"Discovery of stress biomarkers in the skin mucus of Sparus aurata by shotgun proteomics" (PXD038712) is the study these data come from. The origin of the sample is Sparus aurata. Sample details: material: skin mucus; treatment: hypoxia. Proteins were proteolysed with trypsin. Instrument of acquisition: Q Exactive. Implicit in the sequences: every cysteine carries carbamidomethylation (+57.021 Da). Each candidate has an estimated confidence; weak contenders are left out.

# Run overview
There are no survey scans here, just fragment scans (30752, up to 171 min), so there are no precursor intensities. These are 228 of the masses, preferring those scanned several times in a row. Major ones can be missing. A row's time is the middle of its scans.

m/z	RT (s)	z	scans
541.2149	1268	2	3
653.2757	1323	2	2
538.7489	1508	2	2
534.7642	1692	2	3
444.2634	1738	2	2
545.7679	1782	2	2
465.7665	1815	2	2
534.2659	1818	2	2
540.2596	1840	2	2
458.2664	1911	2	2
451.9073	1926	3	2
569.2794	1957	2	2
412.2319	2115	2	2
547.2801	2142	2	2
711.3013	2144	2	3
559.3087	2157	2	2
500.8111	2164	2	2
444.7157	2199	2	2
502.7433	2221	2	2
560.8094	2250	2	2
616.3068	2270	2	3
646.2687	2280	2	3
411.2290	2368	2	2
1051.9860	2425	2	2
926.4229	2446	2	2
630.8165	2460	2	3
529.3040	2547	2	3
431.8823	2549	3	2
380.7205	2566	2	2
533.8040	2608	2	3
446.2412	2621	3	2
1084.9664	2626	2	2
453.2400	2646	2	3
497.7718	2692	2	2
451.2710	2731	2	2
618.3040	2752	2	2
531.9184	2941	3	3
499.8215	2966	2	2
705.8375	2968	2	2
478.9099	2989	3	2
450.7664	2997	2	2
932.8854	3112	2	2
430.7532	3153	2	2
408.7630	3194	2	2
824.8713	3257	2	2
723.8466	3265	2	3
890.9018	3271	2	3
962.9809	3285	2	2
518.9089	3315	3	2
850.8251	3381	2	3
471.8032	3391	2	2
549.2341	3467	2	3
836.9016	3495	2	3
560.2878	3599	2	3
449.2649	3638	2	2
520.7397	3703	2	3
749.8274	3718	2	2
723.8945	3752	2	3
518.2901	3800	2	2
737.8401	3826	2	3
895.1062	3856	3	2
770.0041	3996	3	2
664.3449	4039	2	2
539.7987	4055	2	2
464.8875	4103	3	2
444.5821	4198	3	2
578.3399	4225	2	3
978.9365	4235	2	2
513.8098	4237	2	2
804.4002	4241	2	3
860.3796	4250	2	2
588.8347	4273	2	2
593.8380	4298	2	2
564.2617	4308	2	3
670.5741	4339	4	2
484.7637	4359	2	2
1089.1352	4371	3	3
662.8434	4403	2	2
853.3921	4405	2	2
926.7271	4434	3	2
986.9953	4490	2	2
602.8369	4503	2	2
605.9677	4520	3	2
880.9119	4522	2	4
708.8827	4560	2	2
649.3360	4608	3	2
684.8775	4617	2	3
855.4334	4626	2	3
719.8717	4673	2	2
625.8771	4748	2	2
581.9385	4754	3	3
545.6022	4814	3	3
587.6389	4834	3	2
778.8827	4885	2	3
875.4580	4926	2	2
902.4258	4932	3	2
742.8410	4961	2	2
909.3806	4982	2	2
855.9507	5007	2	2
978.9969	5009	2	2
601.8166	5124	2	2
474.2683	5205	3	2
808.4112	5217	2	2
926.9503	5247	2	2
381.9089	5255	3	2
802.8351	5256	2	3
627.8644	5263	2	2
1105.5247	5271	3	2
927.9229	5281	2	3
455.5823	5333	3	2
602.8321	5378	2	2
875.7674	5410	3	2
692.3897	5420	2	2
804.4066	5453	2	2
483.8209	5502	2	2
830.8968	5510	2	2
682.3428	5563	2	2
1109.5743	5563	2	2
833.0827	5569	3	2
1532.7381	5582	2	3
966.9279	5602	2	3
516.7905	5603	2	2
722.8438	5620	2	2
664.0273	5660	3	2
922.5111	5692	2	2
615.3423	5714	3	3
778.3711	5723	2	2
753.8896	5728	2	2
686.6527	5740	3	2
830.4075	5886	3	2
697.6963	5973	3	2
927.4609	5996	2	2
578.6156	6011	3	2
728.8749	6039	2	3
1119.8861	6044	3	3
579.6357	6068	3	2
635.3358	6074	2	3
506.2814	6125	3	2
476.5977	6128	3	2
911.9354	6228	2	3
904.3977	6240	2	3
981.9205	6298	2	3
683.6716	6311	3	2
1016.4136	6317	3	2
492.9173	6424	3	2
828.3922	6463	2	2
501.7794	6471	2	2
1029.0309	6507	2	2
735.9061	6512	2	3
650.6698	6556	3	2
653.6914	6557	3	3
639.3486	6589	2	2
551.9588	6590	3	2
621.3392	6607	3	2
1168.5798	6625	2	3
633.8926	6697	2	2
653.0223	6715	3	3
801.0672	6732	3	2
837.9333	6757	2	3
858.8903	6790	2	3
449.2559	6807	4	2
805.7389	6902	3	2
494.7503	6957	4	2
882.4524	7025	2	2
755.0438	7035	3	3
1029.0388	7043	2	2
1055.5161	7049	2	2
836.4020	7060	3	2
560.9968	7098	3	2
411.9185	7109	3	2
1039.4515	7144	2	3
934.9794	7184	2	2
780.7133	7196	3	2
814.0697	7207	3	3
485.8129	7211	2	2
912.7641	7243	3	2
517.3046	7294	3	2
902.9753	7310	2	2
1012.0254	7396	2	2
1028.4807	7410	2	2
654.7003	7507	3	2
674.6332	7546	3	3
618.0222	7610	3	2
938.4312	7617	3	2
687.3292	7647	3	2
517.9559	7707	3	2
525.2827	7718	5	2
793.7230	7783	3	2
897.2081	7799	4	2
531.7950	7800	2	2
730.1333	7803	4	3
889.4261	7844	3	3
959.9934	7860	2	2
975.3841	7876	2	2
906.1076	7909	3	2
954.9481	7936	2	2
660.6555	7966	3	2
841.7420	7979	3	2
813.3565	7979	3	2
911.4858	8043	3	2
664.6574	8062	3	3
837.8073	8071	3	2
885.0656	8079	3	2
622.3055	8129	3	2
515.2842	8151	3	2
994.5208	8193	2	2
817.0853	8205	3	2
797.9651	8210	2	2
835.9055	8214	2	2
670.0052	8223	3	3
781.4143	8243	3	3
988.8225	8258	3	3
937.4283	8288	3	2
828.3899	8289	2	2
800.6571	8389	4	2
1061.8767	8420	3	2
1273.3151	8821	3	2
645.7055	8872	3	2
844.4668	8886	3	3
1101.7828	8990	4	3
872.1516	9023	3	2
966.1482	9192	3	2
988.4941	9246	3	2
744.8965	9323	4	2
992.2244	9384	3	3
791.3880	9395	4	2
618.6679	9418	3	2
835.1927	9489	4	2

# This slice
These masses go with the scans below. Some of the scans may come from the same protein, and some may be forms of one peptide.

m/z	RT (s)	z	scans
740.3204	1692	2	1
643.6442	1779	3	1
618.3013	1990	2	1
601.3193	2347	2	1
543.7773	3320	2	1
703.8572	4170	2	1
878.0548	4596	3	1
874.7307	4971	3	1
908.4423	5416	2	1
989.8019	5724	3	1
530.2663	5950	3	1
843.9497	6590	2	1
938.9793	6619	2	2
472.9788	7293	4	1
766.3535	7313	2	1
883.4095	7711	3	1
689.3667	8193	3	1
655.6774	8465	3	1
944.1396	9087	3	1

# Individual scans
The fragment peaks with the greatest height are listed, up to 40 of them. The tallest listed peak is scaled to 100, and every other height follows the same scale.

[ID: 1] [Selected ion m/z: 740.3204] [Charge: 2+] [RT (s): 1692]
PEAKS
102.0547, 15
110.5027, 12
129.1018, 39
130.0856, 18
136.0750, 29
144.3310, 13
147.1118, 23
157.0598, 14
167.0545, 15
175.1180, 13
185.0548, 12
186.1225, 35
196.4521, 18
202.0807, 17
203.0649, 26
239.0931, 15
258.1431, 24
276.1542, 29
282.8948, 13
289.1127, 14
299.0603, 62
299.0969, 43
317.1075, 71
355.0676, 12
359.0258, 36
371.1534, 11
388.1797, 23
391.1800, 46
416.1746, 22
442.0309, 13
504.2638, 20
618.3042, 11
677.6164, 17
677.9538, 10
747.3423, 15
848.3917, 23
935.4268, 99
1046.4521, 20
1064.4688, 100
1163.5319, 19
Sequence: DSNVESTENIDEK
Probability correct: 90%
Close rivals: none close
Identified fragments: E immonium 102.0547 | y1-H2O 129.1018 | y1-NH3 130.0856 | y1 147.1118 | b2-H2O 185.0548 | internal SN 202.0807 | b2 203.0649 | y2-H2O 258.1431 | y2 276.1542 | a3 289.1127 | b3-H2O 299.0969 | b3 317.1075 | a4 388.1797 | y3 391.1800 | b4 416.1746 | y4 504.2638 | y5 618.3042 | y6 747.3423 | y7 848.3917 | y8 935.4268 | y9-H2O 1046.4521 | y9 1064.4688 | y10 1163.5319

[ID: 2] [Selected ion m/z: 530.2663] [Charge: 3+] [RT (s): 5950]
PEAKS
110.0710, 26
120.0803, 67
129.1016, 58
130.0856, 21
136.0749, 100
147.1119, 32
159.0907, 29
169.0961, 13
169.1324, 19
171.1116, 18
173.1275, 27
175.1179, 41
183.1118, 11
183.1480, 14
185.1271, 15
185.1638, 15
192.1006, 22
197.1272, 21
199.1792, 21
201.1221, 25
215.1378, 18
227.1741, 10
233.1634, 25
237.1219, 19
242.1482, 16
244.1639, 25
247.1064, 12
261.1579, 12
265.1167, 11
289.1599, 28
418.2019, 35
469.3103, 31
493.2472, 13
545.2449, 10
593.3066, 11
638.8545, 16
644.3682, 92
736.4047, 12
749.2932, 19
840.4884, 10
Sequence: IFEEDDPVLIENR
Probability correct: 99%
Close rivals: none close
Identified fragments: F immonium 120.0803 | y1 175.1179 | a2 233.1634 | b2 261.1579 | y2 289.1599 | y3 418.2019 | y5 644.3682 | b6 749.2932 | y7 840.4884

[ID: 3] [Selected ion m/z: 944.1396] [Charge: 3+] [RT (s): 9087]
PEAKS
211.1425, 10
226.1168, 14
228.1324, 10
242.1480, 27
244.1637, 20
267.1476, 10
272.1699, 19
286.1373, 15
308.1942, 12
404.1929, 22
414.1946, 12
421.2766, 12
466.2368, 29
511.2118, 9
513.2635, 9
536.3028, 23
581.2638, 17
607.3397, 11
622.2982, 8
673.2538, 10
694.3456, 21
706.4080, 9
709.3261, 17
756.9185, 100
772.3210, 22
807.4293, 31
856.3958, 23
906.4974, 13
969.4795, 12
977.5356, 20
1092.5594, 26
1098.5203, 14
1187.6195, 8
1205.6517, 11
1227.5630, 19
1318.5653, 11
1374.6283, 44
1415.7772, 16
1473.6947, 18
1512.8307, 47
Sequence: SNDPQMVGENFVPPLLDAVLIDYQR
Probability correct: 99%
Close rivals: none close
Identified fragments: internal PL 211.1425 | internal PQ 226.1168 | internal VGE 286.1373 | internal PPL 308.1942 | internal PPLL 421.2766 | y3 466.2368 | internal PPLLD 536.3028 | y4 581.2638 | internal PPLLDA 607.3397 | b6 673.2538 | y5 694.3456 | y13++ 756.9185 | b7 772.3210 | y6 807.4293 | y7 906.4974 | y8 977.5356 | y9 1092.5594 | y10 1205.6517 | b12 1318.5653 | y12 1415.7772 | y13 1512.8307

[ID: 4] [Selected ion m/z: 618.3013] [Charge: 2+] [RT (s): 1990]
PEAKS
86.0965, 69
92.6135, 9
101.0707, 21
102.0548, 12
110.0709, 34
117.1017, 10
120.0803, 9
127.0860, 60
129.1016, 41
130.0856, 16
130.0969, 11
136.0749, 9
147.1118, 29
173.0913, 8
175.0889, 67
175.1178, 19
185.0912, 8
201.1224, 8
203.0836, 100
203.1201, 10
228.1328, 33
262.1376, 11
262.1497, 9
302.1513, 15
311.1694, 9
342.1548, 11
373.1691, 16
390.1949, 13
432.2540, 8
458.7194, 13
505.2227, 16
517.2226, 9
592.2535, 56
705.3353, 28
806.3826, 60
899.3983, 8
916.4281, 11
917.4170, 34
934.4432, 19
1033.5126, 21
Sequence: AMVQTISDQDK
Probability correct: 99%
Close rivals: none close
Identified fragments: L/I immonium 86.0965 | Q immonium 101.0707 | y1-H2O 129.1016 | y1-NH3 130.0856 | y1 147.1118 | a2 175.0889 | internal IS 201.1224 | b2 203.0836 | internal VQ 228.1328 | y2 262.1376 | b3 302.1513 | y3-NH3 373.1691 | y3 390.1949 | y8-H2O++ 458.7194 | y4 505.2227 | y5 592.2535 | y6 705.3353 | y7 806.3826 | y8-H2O 916.4281 | y8-NH3 917.4170 | y8 934.4432 | y9 1033.5126

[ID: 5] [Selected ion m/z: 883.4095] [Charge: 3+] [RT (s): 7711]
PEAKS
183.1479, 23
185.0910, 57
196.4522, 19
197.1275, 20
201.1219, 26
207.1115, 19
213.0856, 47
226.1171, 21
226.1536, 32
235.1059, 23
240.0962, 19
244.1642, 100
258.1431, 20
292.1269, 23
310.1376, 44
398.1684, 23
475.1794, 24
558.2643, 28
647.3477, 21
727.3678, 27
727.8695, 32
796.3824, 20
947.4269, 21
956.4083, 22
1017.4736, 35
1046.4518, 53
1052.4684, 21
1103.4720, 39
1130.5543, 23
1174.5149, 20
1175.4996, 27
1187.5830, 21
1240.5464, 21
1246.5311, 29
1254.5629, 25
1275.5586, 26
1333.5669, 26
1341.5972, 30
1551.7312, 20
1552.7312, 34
Sequence: ATFHTPFSQLGQSAEGCSSYTFPK
Probability correct: 90%
Close rivals: none close
Identified fragments: y2-H2O 226.1536 | y2 244.1642 | b5 558.2643 | b9 1017.4736 | y9 1046.4518 | b10 1130.5543 | y10 1175.4996 | b11 1187.5830 | y11 1246.5311 | y12 1333.5669

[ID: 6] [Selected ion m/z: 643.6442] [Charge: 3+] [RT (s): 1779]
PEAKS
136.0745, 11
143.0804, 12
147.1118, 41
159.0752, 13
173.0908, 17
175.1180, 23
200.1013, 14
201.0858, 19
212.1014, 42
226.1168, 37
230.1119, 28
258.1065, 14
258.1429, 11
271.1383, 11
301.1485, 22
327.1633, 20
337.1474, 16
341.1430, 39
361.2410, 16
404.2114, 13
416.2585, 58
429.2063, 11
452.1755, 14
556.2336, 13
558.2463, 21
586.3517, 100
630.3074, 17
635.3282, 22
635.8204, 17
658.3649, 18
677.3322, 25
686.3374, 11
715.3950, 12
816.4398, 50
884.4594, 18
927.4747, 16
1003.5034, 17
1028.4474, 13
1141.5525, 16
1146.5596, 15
Sequence: ASAAQEPQDSQTEPQTLK
Probability correct: 99%
Close rivals: none close
Identified fragments: internal AA 143.0804 | y1 147.1118 | b2 159.0752 | internal AQ 200.1013 | b3-H2O 212.1014 | internal PQ 226.1168 | b3 230.1119 | internal QE 258.1065 | internal AAQ 271.1383 | b4 301.1485 | internal PQT 327.1633 | internal PQD 341.1430 | y3 361.2410 | b5 429.2063 | internal PQDSQ 556.2336 | b6 558.2463 | y5 586.3517 | y12-H2O++ 677.3322 | y12++ 686.3374 | y6 715.3950 | y7 816.4398 | y8-NH3 927.4747 | y10 1146.5596

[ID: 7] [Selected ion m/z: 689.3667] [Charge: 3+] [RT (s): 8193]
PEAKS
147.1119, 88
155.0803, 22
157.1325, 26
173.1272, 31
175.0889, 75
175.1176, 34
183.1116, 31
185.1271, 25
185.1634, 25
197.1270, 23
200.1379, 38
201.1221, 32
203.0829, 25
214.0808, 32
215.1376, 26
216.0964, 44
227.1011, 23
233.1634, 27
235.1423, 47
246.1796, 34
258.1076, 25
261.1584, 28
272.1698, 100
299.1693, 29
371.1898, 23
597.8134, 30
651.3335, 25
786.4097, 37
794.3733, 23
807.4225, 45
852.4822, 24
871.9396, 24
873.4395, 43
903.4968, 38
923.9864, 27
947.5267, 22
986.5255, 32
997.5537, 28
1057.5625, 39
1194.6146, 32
Sequence: AMQELVSLHAISPWGAEVK
Probability correct: 90%
Close rivals: none close
Identified fragments: y1 147.1119 | a2 175.0889 | b2 203.0829 | y2 246.1796 | internal GAE 258.1076 | internal QEL 371.1898 | y11++ 597.8134 | y7 786.4097 | y8 873.4395 | y17-NH3++ 923.9864 | y9 986.5255 | y10 1057.5625 | y11 1194.6146

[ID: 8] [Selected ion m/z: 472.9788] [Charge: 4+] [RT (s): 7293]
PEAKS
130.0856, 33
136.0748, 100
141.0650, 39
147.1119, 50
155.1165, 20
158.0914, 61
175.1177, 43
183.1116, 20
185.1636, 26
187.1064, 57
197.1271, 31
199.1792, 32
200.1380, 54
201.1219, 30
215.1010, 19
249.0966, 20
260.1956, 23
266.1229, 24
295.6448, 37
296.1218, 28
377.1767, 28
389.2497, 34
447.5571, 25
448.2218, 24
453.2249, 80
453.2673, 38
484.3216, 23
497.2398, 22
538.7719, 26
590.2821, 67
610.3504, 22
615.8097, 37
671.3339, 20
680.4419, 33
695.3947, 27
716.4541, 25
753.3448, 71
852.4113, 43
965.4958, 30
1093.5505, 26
Sequence: NADVMQHQLVYHFMR
Probability correct: 99%
Close rivals: none close
Identified fragments: Y immonium 136.0748 | a2 158.0914 | y1 175.1177 | internal DV-CO 187.1064 | internal DV 215.1010 | internal QH 266.1229 | y4++ 295.6448 | y5++ 377.1767 | y3 453.2249 | y11+++ 497.2398 | y8-NH3++ 538.7719 | y4 590.2821 | y9++ 615.8097 | y5 753.3448 | y6 852.4113 | y7 965.4958 | y8 1093.5505

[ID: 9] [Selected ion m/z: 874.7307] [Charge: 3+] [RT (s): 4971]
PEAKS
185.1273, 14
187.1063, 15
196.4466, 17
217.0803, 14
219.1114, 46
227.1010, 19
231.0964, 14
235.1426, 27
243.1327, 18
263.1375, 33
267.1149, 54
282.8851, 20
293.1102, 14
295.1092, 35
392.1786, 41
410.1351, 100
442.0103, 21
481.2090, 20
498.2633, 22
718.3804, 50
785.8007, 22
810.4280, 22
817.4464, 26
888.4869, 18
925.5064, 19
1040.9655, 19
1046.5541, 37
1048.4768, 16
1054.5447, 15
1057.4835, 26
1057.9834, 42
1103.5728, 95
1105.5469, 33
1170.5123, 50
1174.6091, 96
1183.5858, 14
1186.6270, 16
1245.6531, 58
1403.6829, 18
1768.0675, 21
Sequence: YMDVPENNQQGYEEGSVALHVDK
Probability correct: 90%
Close rivals: none close
Identified fragments: a2 267.1149 | b2 295.1092 | b3 410.1351 | y4 498.2633 | y9 925.5064 | y19-H2O++ 1048.4768 | y10 1054.5447 | y19++ 1057.4835 | y19++ isotope 1057.9834 | y11 1183.5858
Probable second peptide in the scan: VYELAAGGTAVGTGLNTR (2+), giving b2 263.1375 | b3 392.1786 | y7 718.3804 | y8 817.4464 | y9 888.4869 | y11 1046.5541 | y12 1103.5728 | y13 1174.6091 | y14 1245.6531

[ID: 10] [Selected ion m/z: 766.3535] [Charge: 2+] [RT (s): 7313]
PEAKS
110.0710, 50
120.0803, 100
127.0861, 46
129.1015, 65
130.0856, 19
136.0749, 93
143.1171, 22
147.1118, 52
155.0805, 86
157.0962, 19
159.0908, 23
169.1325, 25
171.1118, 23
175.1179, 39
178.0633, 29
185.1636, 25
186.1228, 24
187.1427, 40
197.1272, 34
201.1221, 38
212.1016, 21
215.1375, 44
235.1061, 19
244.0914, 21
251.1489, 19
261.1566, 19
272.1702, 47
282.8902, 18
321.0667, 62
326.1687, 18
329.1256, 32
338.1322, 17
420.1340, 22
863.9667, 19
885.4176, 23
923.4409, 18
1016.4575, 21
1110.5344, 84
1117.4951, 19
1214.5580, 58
Sequence: GPYPTMYTYRPW
Probability correct: 80%
Close rivals: none close
Identified fragments: a2 127.0861 | Y immonium 136.0749 | b2 155.0805 | W immonium 159.0908 | y6 885.4176 | y7 1016.4575 | y8 1117.4951 | y9 1214.5580

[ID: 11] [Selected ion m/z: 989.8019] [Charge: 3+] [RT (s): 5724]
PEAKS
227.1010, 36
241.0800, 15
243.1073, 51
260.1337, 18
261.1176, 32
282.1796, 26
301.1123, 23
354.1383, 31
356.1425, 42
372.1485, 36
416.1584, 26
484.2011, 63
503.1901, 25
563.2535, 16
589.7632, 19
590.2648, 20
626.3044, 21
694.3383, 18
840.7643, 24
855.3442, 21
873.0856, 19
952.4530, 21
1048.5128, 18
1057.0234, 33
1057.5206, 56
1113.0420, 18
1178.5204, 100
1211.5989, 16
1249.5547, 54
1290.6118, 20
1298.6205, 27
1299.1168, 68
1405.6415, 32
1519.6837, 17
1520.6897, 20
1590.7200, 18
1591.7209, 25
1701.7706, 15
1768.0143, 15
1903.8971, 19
Sequence: AN(deam)GQPEEQPIALQANGVAPQHEALSHEM
Probability correct: 65%
Close rivals: ANGQ(deam)PEEQPIALQANGVAPQHEALSHEM (25%)
Too few site-determining ions to place the modification firmly.
Identified fragments (top candidate): internal PE 227.1010 | internal ANG 243.1073 | internal PIA 282.1796 | internal N(deam)GQ 301.1123 | b4-H2O 354.1383 | internal PEE 356.1425 | b4 372.1485 | y3 416.1584 | internal QPEE 484.2011 | y4 503.1901 | internal PQHEA 563.2535 | y10++ 589.7632 | y10++ isotope 590.2648 | internal PEEQPI 694.3383 | b8 855.3442 | y20-NH3++ 1048.5128 | y20++ 1057.0234 | y20++ isotope 1057.5206 | y10 1178.5204 | y11 1249.5547 | y24++ 1298.6205 | y24++ isotope 1299.1168 | y13 1405.6415 | y14 1519.6837 | y14 isotope 1520.6897 | y15 1590.7200 | y15 isotope 1591.7209 | y16-NH3 1701.7706

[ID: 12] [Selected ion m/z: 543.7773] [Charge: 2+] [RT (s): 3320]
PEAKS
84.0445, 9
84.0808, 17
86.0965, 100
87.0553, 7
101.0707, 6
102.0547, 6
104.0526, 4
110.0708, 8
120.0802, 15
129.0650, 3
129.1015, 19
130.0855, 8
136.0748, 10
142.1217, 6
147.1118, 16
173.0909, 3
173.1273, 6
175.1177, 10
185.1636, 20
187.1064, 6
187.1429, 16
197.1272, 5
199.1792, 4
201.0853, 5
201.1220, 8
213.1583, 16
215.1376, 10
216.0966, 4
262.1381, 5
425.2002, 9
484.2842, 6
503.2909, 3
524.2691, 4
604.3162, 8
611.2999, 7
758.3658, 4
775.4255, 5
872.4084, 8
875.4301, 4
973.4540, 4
Sequence: ITNFSVYDK
Probability correct: 99%
Close rivals: none close
Identified fragments: K-NH3 immonium 84.0808 | L/I immonium 86.0965 | N immonium 87.0553 | F immonium 120.0802 | y1-H2O 129.1015 | y1-NH3 130.0855 | Y immonium 136.0748 | y1 147.1118 | internal SV 187.1064 | a2 187.1429 | b2-H2O 197.1272 | b2 215.1376 | internal TN 216.0966 | y2 262.1381 | y3 425.2002 | y4 524.2691 | y5 611.2999 | y6 758.3658 | y7 872.4084 | y8 973.4540

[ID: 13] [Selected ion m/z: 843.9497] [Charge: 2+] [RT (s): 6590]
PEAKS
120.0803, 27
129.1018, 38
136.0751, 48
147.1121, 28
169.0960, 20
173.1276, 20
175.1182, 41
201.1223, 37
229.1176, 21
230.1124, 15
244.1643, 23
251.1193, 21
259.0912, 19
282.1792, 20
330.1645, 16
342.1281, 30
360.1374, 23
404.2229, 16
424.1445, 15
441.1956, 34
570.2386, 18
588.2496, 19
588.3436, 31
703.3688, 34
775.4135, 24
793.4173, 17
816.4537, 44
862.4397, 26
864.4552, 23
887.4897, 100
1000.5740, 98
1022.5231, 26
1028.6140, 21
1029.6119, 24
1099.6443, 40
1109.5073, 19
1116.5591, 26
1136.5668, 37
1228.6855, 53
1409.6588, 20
Sequence: EETVEVLAIDNTVVR
Probability correct: 99%
Close rivals: none close
Identified fragments: internal TV-CO 173.1276 | y1 175.1182 | internal TV 201.1223 | internal VE 229.1176 | b2 259.0912 | internal ETV 330.1645 | b3-H2O 342.1281 | b3 360.1374 | b4-H2O 441.1956 | b5-H2O 570.2386 | b5 588.2496 | y5 588.3436 | y6 703.3688 | y7 816.4537 | y8 887.4897 | y9 1000.5740 | y10 1099.6443 | y11 1228.6855

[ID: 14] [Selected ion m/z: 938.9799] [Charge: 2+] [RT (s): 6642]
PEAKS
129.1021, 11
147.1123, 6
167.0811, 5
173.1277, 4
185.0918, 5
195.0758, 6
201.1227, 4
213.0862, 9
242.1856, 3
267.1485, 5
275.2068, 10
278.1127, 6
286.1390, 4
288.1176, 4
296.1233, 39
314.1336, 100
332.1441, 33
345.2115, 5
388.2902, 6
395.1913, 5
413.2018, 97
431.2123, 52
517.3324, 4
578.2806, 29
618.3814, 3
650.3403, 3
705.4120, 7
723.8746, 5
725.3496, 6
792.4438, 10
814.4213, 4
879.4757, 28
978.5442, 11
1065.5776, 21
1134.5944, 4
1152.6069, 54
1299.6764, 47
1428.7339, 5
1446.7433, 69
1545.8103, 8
Sequence: (ac)-STTVFFSSVSSSTEIKK
Probability correct: 99%
Close rivals: none close
Identified fragments: y1-H2O 129.1021 | y1 147.1123 | internal TV-CO 173.1277 | internal TV 201.1227 | b2-H2O 213.0862 | internal IK 242.1856 | y2 275.2068 | b3-H2O 314.1336 | b3 332.1441 | y3 388.2902 | b4-H2O 413.2018 | b4 431.2123 | y4 517.3324 | b5 578.2806 | y5 618.3814 | y12++ 650.3403 | y6 705.4120 | y13++ 723.8746 | b6 725.3496 | y7 792.4438 | y8 879.4757 | y9 978.5442 | y10 1065.5776 | y11-H2O 1134.5944 | y11 1152.6069 | y12 1299.6764 | y13-H2O 1428.7339 | y13 1446.7433 | y14 1545.8103

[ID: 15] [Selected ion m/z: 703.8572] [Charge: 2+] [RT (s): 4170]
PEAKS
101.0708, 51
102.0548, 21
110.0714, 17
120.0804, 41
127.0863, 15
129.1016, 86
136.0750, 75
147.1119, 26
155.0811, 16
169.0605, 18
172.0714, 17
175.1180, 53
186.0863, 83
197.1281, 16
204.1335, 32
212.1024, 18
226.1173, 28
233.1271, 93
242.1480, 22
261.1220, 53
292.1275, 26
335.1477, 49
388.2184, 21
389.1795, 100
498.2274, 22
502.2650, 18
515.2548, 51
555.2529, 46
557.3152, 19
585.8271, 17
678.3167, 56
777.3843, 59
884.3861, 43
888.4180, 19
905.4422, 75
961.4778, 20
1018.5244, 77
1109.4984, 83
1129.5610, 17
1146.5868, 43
Sequence: PYQLQVYPNER
Probability correct: 99%
Close rivals: none close
Identified fragments: Q immonium 101.0708 | E immonium 102.0548 | Y immonium 136.0750 | y1 175.1180 | internal PN 212.1024 | a2 233.1271 | internal QL 242.1480 | b2 261.1220 | internal YQ 292.1275 | b3 389.1795 | y4-NH3 498.2274 | b4 502.2650 | y4 515.2548 | y5 678.3167 | y6 777.3843 | y7-NH3 888.4180 | y7 905.4422 | y8 1018.5244 | y9-NH3 1129.5610 | y9 1146.5868

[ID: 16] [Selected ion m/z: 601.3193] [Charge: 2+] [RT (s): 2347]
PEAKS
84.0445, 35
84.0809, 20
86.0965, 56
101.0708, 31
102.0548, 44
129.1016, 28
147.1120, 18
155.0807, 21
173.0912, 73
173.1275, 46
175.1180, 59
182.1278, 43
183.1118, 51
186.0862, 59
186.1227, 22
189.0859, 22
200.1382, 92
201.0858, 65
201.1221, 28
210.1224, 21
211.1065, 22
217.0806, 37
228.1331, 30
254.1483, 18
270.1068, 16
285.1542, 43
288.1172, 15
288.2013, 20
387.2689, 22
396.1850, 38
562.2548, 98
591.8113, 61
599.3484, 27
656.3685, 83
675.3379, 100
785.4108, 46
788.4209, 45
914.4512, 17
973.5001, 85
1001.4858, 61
Sequence: QVGQILGSNER with an M+1 precursor
Probability correct: 99%
Close rivals: none close
Identified fragments: E-H2O immonium 84.0445 | L/I immonium 86.0965 | a1 101.0708 | E immonium 102.0548 | y1 175.1180 | internal GQ 186.0862 | a2 200.1382 | b2-H2O 210.1224 | b2-NH3 211.1065 | b2 228.1331 | b3 285.1542 | b4-NH3 396.1850 | y5 562.2548 | prec-H2O++ 591.8113 | y6 675.3379 | y7 788.4209 | y9 973.5001

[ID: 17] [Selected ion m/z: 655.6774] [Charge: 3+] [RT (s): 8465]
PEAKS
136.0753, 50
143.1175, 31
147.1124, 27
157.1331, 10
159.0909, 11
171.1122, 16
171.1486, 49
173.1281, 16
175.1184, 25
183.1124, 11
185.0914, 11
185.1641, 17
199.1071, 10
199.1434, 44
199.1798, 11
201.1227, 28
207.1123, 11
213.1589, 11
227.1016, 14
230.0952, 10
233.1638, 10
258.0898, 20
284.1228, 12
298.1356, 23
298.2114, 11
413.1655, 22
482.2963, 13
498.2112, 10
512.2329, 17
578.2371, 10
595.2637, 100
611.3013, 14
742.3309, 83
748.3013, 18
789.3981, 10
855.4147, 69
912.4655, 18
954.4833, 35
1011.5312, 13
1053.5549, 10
Sequence: VVVTTPEGEVVLFPCYR
Probability correct: 99%
Close rivals: none close
Identified fragments: Y immonium 136.0753 | internal TP-CO 171.1122 | a2 171.1486 | internal VT-CO 173.1281 | y1 175.1184 | internal VT-H2O 183.1124 | internal VL-CO 185.1641 | internal TP 199.1071 | b2 199.1434 | internal VT 201.1227 | internal VL 213.1589 | internal PE 227.1016 | internal PC-CO 230.0952 | internal PC 258.0898 | internal PEG 284.1228 | y4++ 298.1356 | b3 298.2114 | internal PEGE 413.1655 | b5-H2O 482.2963 | y3 498.2112 | internal PEGEV 512.2329 | y4-NH3 578.2371 | y4 595.2637 | y10-H2O++ 611.3013 | y5 742.3309 | y6 855.4147 | b9 912.4655 | y7 954.4833 | b10 1011.5312 | y8 1053.5549

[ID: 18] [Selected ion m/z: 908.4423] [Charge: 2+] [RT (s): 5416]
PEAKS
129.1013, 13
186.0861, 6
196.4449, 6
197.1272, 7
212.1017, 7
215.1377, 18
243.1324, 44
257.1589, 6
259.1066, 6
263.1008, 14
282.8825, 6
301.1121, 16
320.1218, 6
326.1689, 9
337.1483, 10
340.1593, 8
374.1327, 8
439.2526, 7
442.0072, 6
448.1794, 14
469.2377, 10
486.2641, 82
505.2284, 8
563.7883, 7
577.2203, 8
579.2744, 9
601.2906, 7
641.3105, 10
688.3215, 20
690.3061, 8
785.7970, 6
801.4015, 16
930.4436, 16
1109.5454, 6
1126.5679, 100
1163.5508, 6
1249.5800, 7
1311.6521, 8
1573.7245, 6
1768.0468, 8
Sequence: IEFDGQPVEISDPNQK
Probability correct: 99%
Close rivals: none close
Identified fragments: y1-H2O 129.1013 | internal GQ 186.0861 | internal PV 197.1272 | internal PN 212.1017 | a2 215.1377 | b2 243.1324 | y2-H2O 257.1589 | internal FD 263.1008 | internal DGQ 301.1121 | internal FDG 320.1218 | internal PVE 326.1689 | internal PNQ 340.1593 | internal PVEI 439.2526 | internal FDGQ 448.1794 | y4-NH3 469.2377 | y4 486.2641 | b4 505.2284 | y10++ 563.7883 | y5 601.2906 | internal PVEISD 641.3105 | y6 688.3215 | b6 690.3061 | y7 801.4015 | y8 930.4436 | y10-NH3 1109.5454 | y10 1126.5679 | y12 1311.6521

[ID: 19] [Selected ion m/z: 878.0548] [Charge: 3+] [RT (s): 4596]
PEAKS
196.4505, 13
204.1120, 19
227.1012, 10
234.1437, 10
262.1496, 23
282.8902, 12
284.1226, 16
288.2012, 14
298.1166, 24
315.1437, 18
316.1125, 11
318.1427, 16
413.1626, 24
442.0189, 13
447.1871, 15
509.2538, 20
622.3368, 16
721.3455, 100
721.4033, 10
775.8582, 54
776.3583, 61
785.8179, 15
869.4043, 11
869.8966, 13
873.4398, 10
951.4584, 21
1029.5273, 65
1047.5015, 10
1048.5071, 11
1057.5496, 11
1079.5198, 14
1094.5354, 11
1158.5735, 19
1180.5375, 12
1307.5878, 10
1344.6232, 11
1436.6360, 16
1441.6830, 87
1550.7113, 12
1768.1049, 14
Sequence: GSQDGGSTSSAFPGSTEQDDVLSSTSK
Probability correct: 90%
Close rivals: none close
Identified fragments: y2 234.1437 | y5 509.2538 | y6 622.3368 | y7 721.4033 | y15++ 775.8582 | y15++ isotope 776.3583 | y9 951.4584 | y10 1079.5198 | y14-NH3 1436.6360 | y15 1550.7113

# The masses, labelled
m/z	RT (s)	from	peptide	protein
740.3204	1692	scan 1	DSNVESTENIDEK	NASP
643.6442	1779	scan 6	ASAAQEPQDSQTEPQTLK	DNMT1
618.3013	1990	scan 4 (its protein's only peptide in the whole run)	AMVQTISDQDK	CD81 (rests on one peptide)
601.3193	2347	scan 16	QVGQILGSNER with an M+1 precursor	CPS1
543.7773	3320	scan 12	ITNFSVYDK	DNMT1
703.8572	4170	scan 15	PYQLQVYPNER	DPP9
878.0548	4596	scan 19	GSQDGGSTSSAFPGSTEQDDVLSSTSK	NASP
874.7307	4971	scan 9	YMDVPENNQQGYEEGSVALHVDK	DPP9
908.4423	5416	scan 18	IEFDGQPVEISDPNQK	CPS1
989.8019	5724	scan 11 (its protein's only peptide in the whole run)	AN(deam)GQPEEQPIALQANGVAPQHEALSHEM (site uncertain)	SEPTIN9 (rests on one peptide)
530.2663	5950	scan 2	IFEEDDPVLIENR	Uncharacterized protein (A0A671WVG5)
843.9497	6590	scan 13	EETVEVLAIDNTVVR	MMUT
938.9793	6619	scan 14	(ac)-STTVFFSSVSSSTEIKK	SH3 domain-binding glutamic acid-rich-like protein 3 (A0A671VR41)
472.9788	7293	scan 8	NADVMQHQLVYHFMR	Uncharacterized protein (A0A671WVG5)
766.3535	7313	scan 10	GPYPTMYTYRPW (uncertain)	MMUT, if the peptide is right
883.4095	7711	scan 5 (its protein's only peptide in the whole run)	ATFHTPFSQLGQSAEGCSSYTFPK	ECI2 (rests on one peptide)
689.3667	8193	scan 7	AMQELVSLHAISPWGAEVK	PARP1
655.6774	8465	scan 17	VVVTTPEGEVVLFPCYR	Uncharacterized protein (A0A671WVG5)
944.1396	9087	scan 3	SNDPQMVGENFVPPLLDAVLIDYQR	XPO1

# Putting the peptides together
- Scans 1 and 19: 2 peptides of Nuclear autoantigenic sperm protein (NASP, A0A671UQ78). These scans cover residues 84-96 and 390-416 of its 486 residues.
- Scans 2, 8 and 17: 3 peptides of Uncharacterized protein (LOC115573999, A0A671WVG5). These scans cover residues 143-159, 177-189 and 383-397 of its 695 residues.
- Scans 6 and 12: 2 peptides of DNA (cytosine-5)-methyltransferase (DNMT1, A0A671WWL9). These scans cover residues 291-299 and 1009-1026 of its 1538 residues.
- Scans 9 and 15: 2 peptides of dipeptidyl-peptidase IV (DPP9, A0A671ULT1). These scans cover residues 792-814 and 851-861 of its 885 residues.
- Scans 16 and 18: 2 peptides of Carbamoyl-phosphate synthase [ammonia], mitochondrial (CPS1, A0A671W8B0). These scans cover residues 183-198 and 949-959 of its 1538 residues.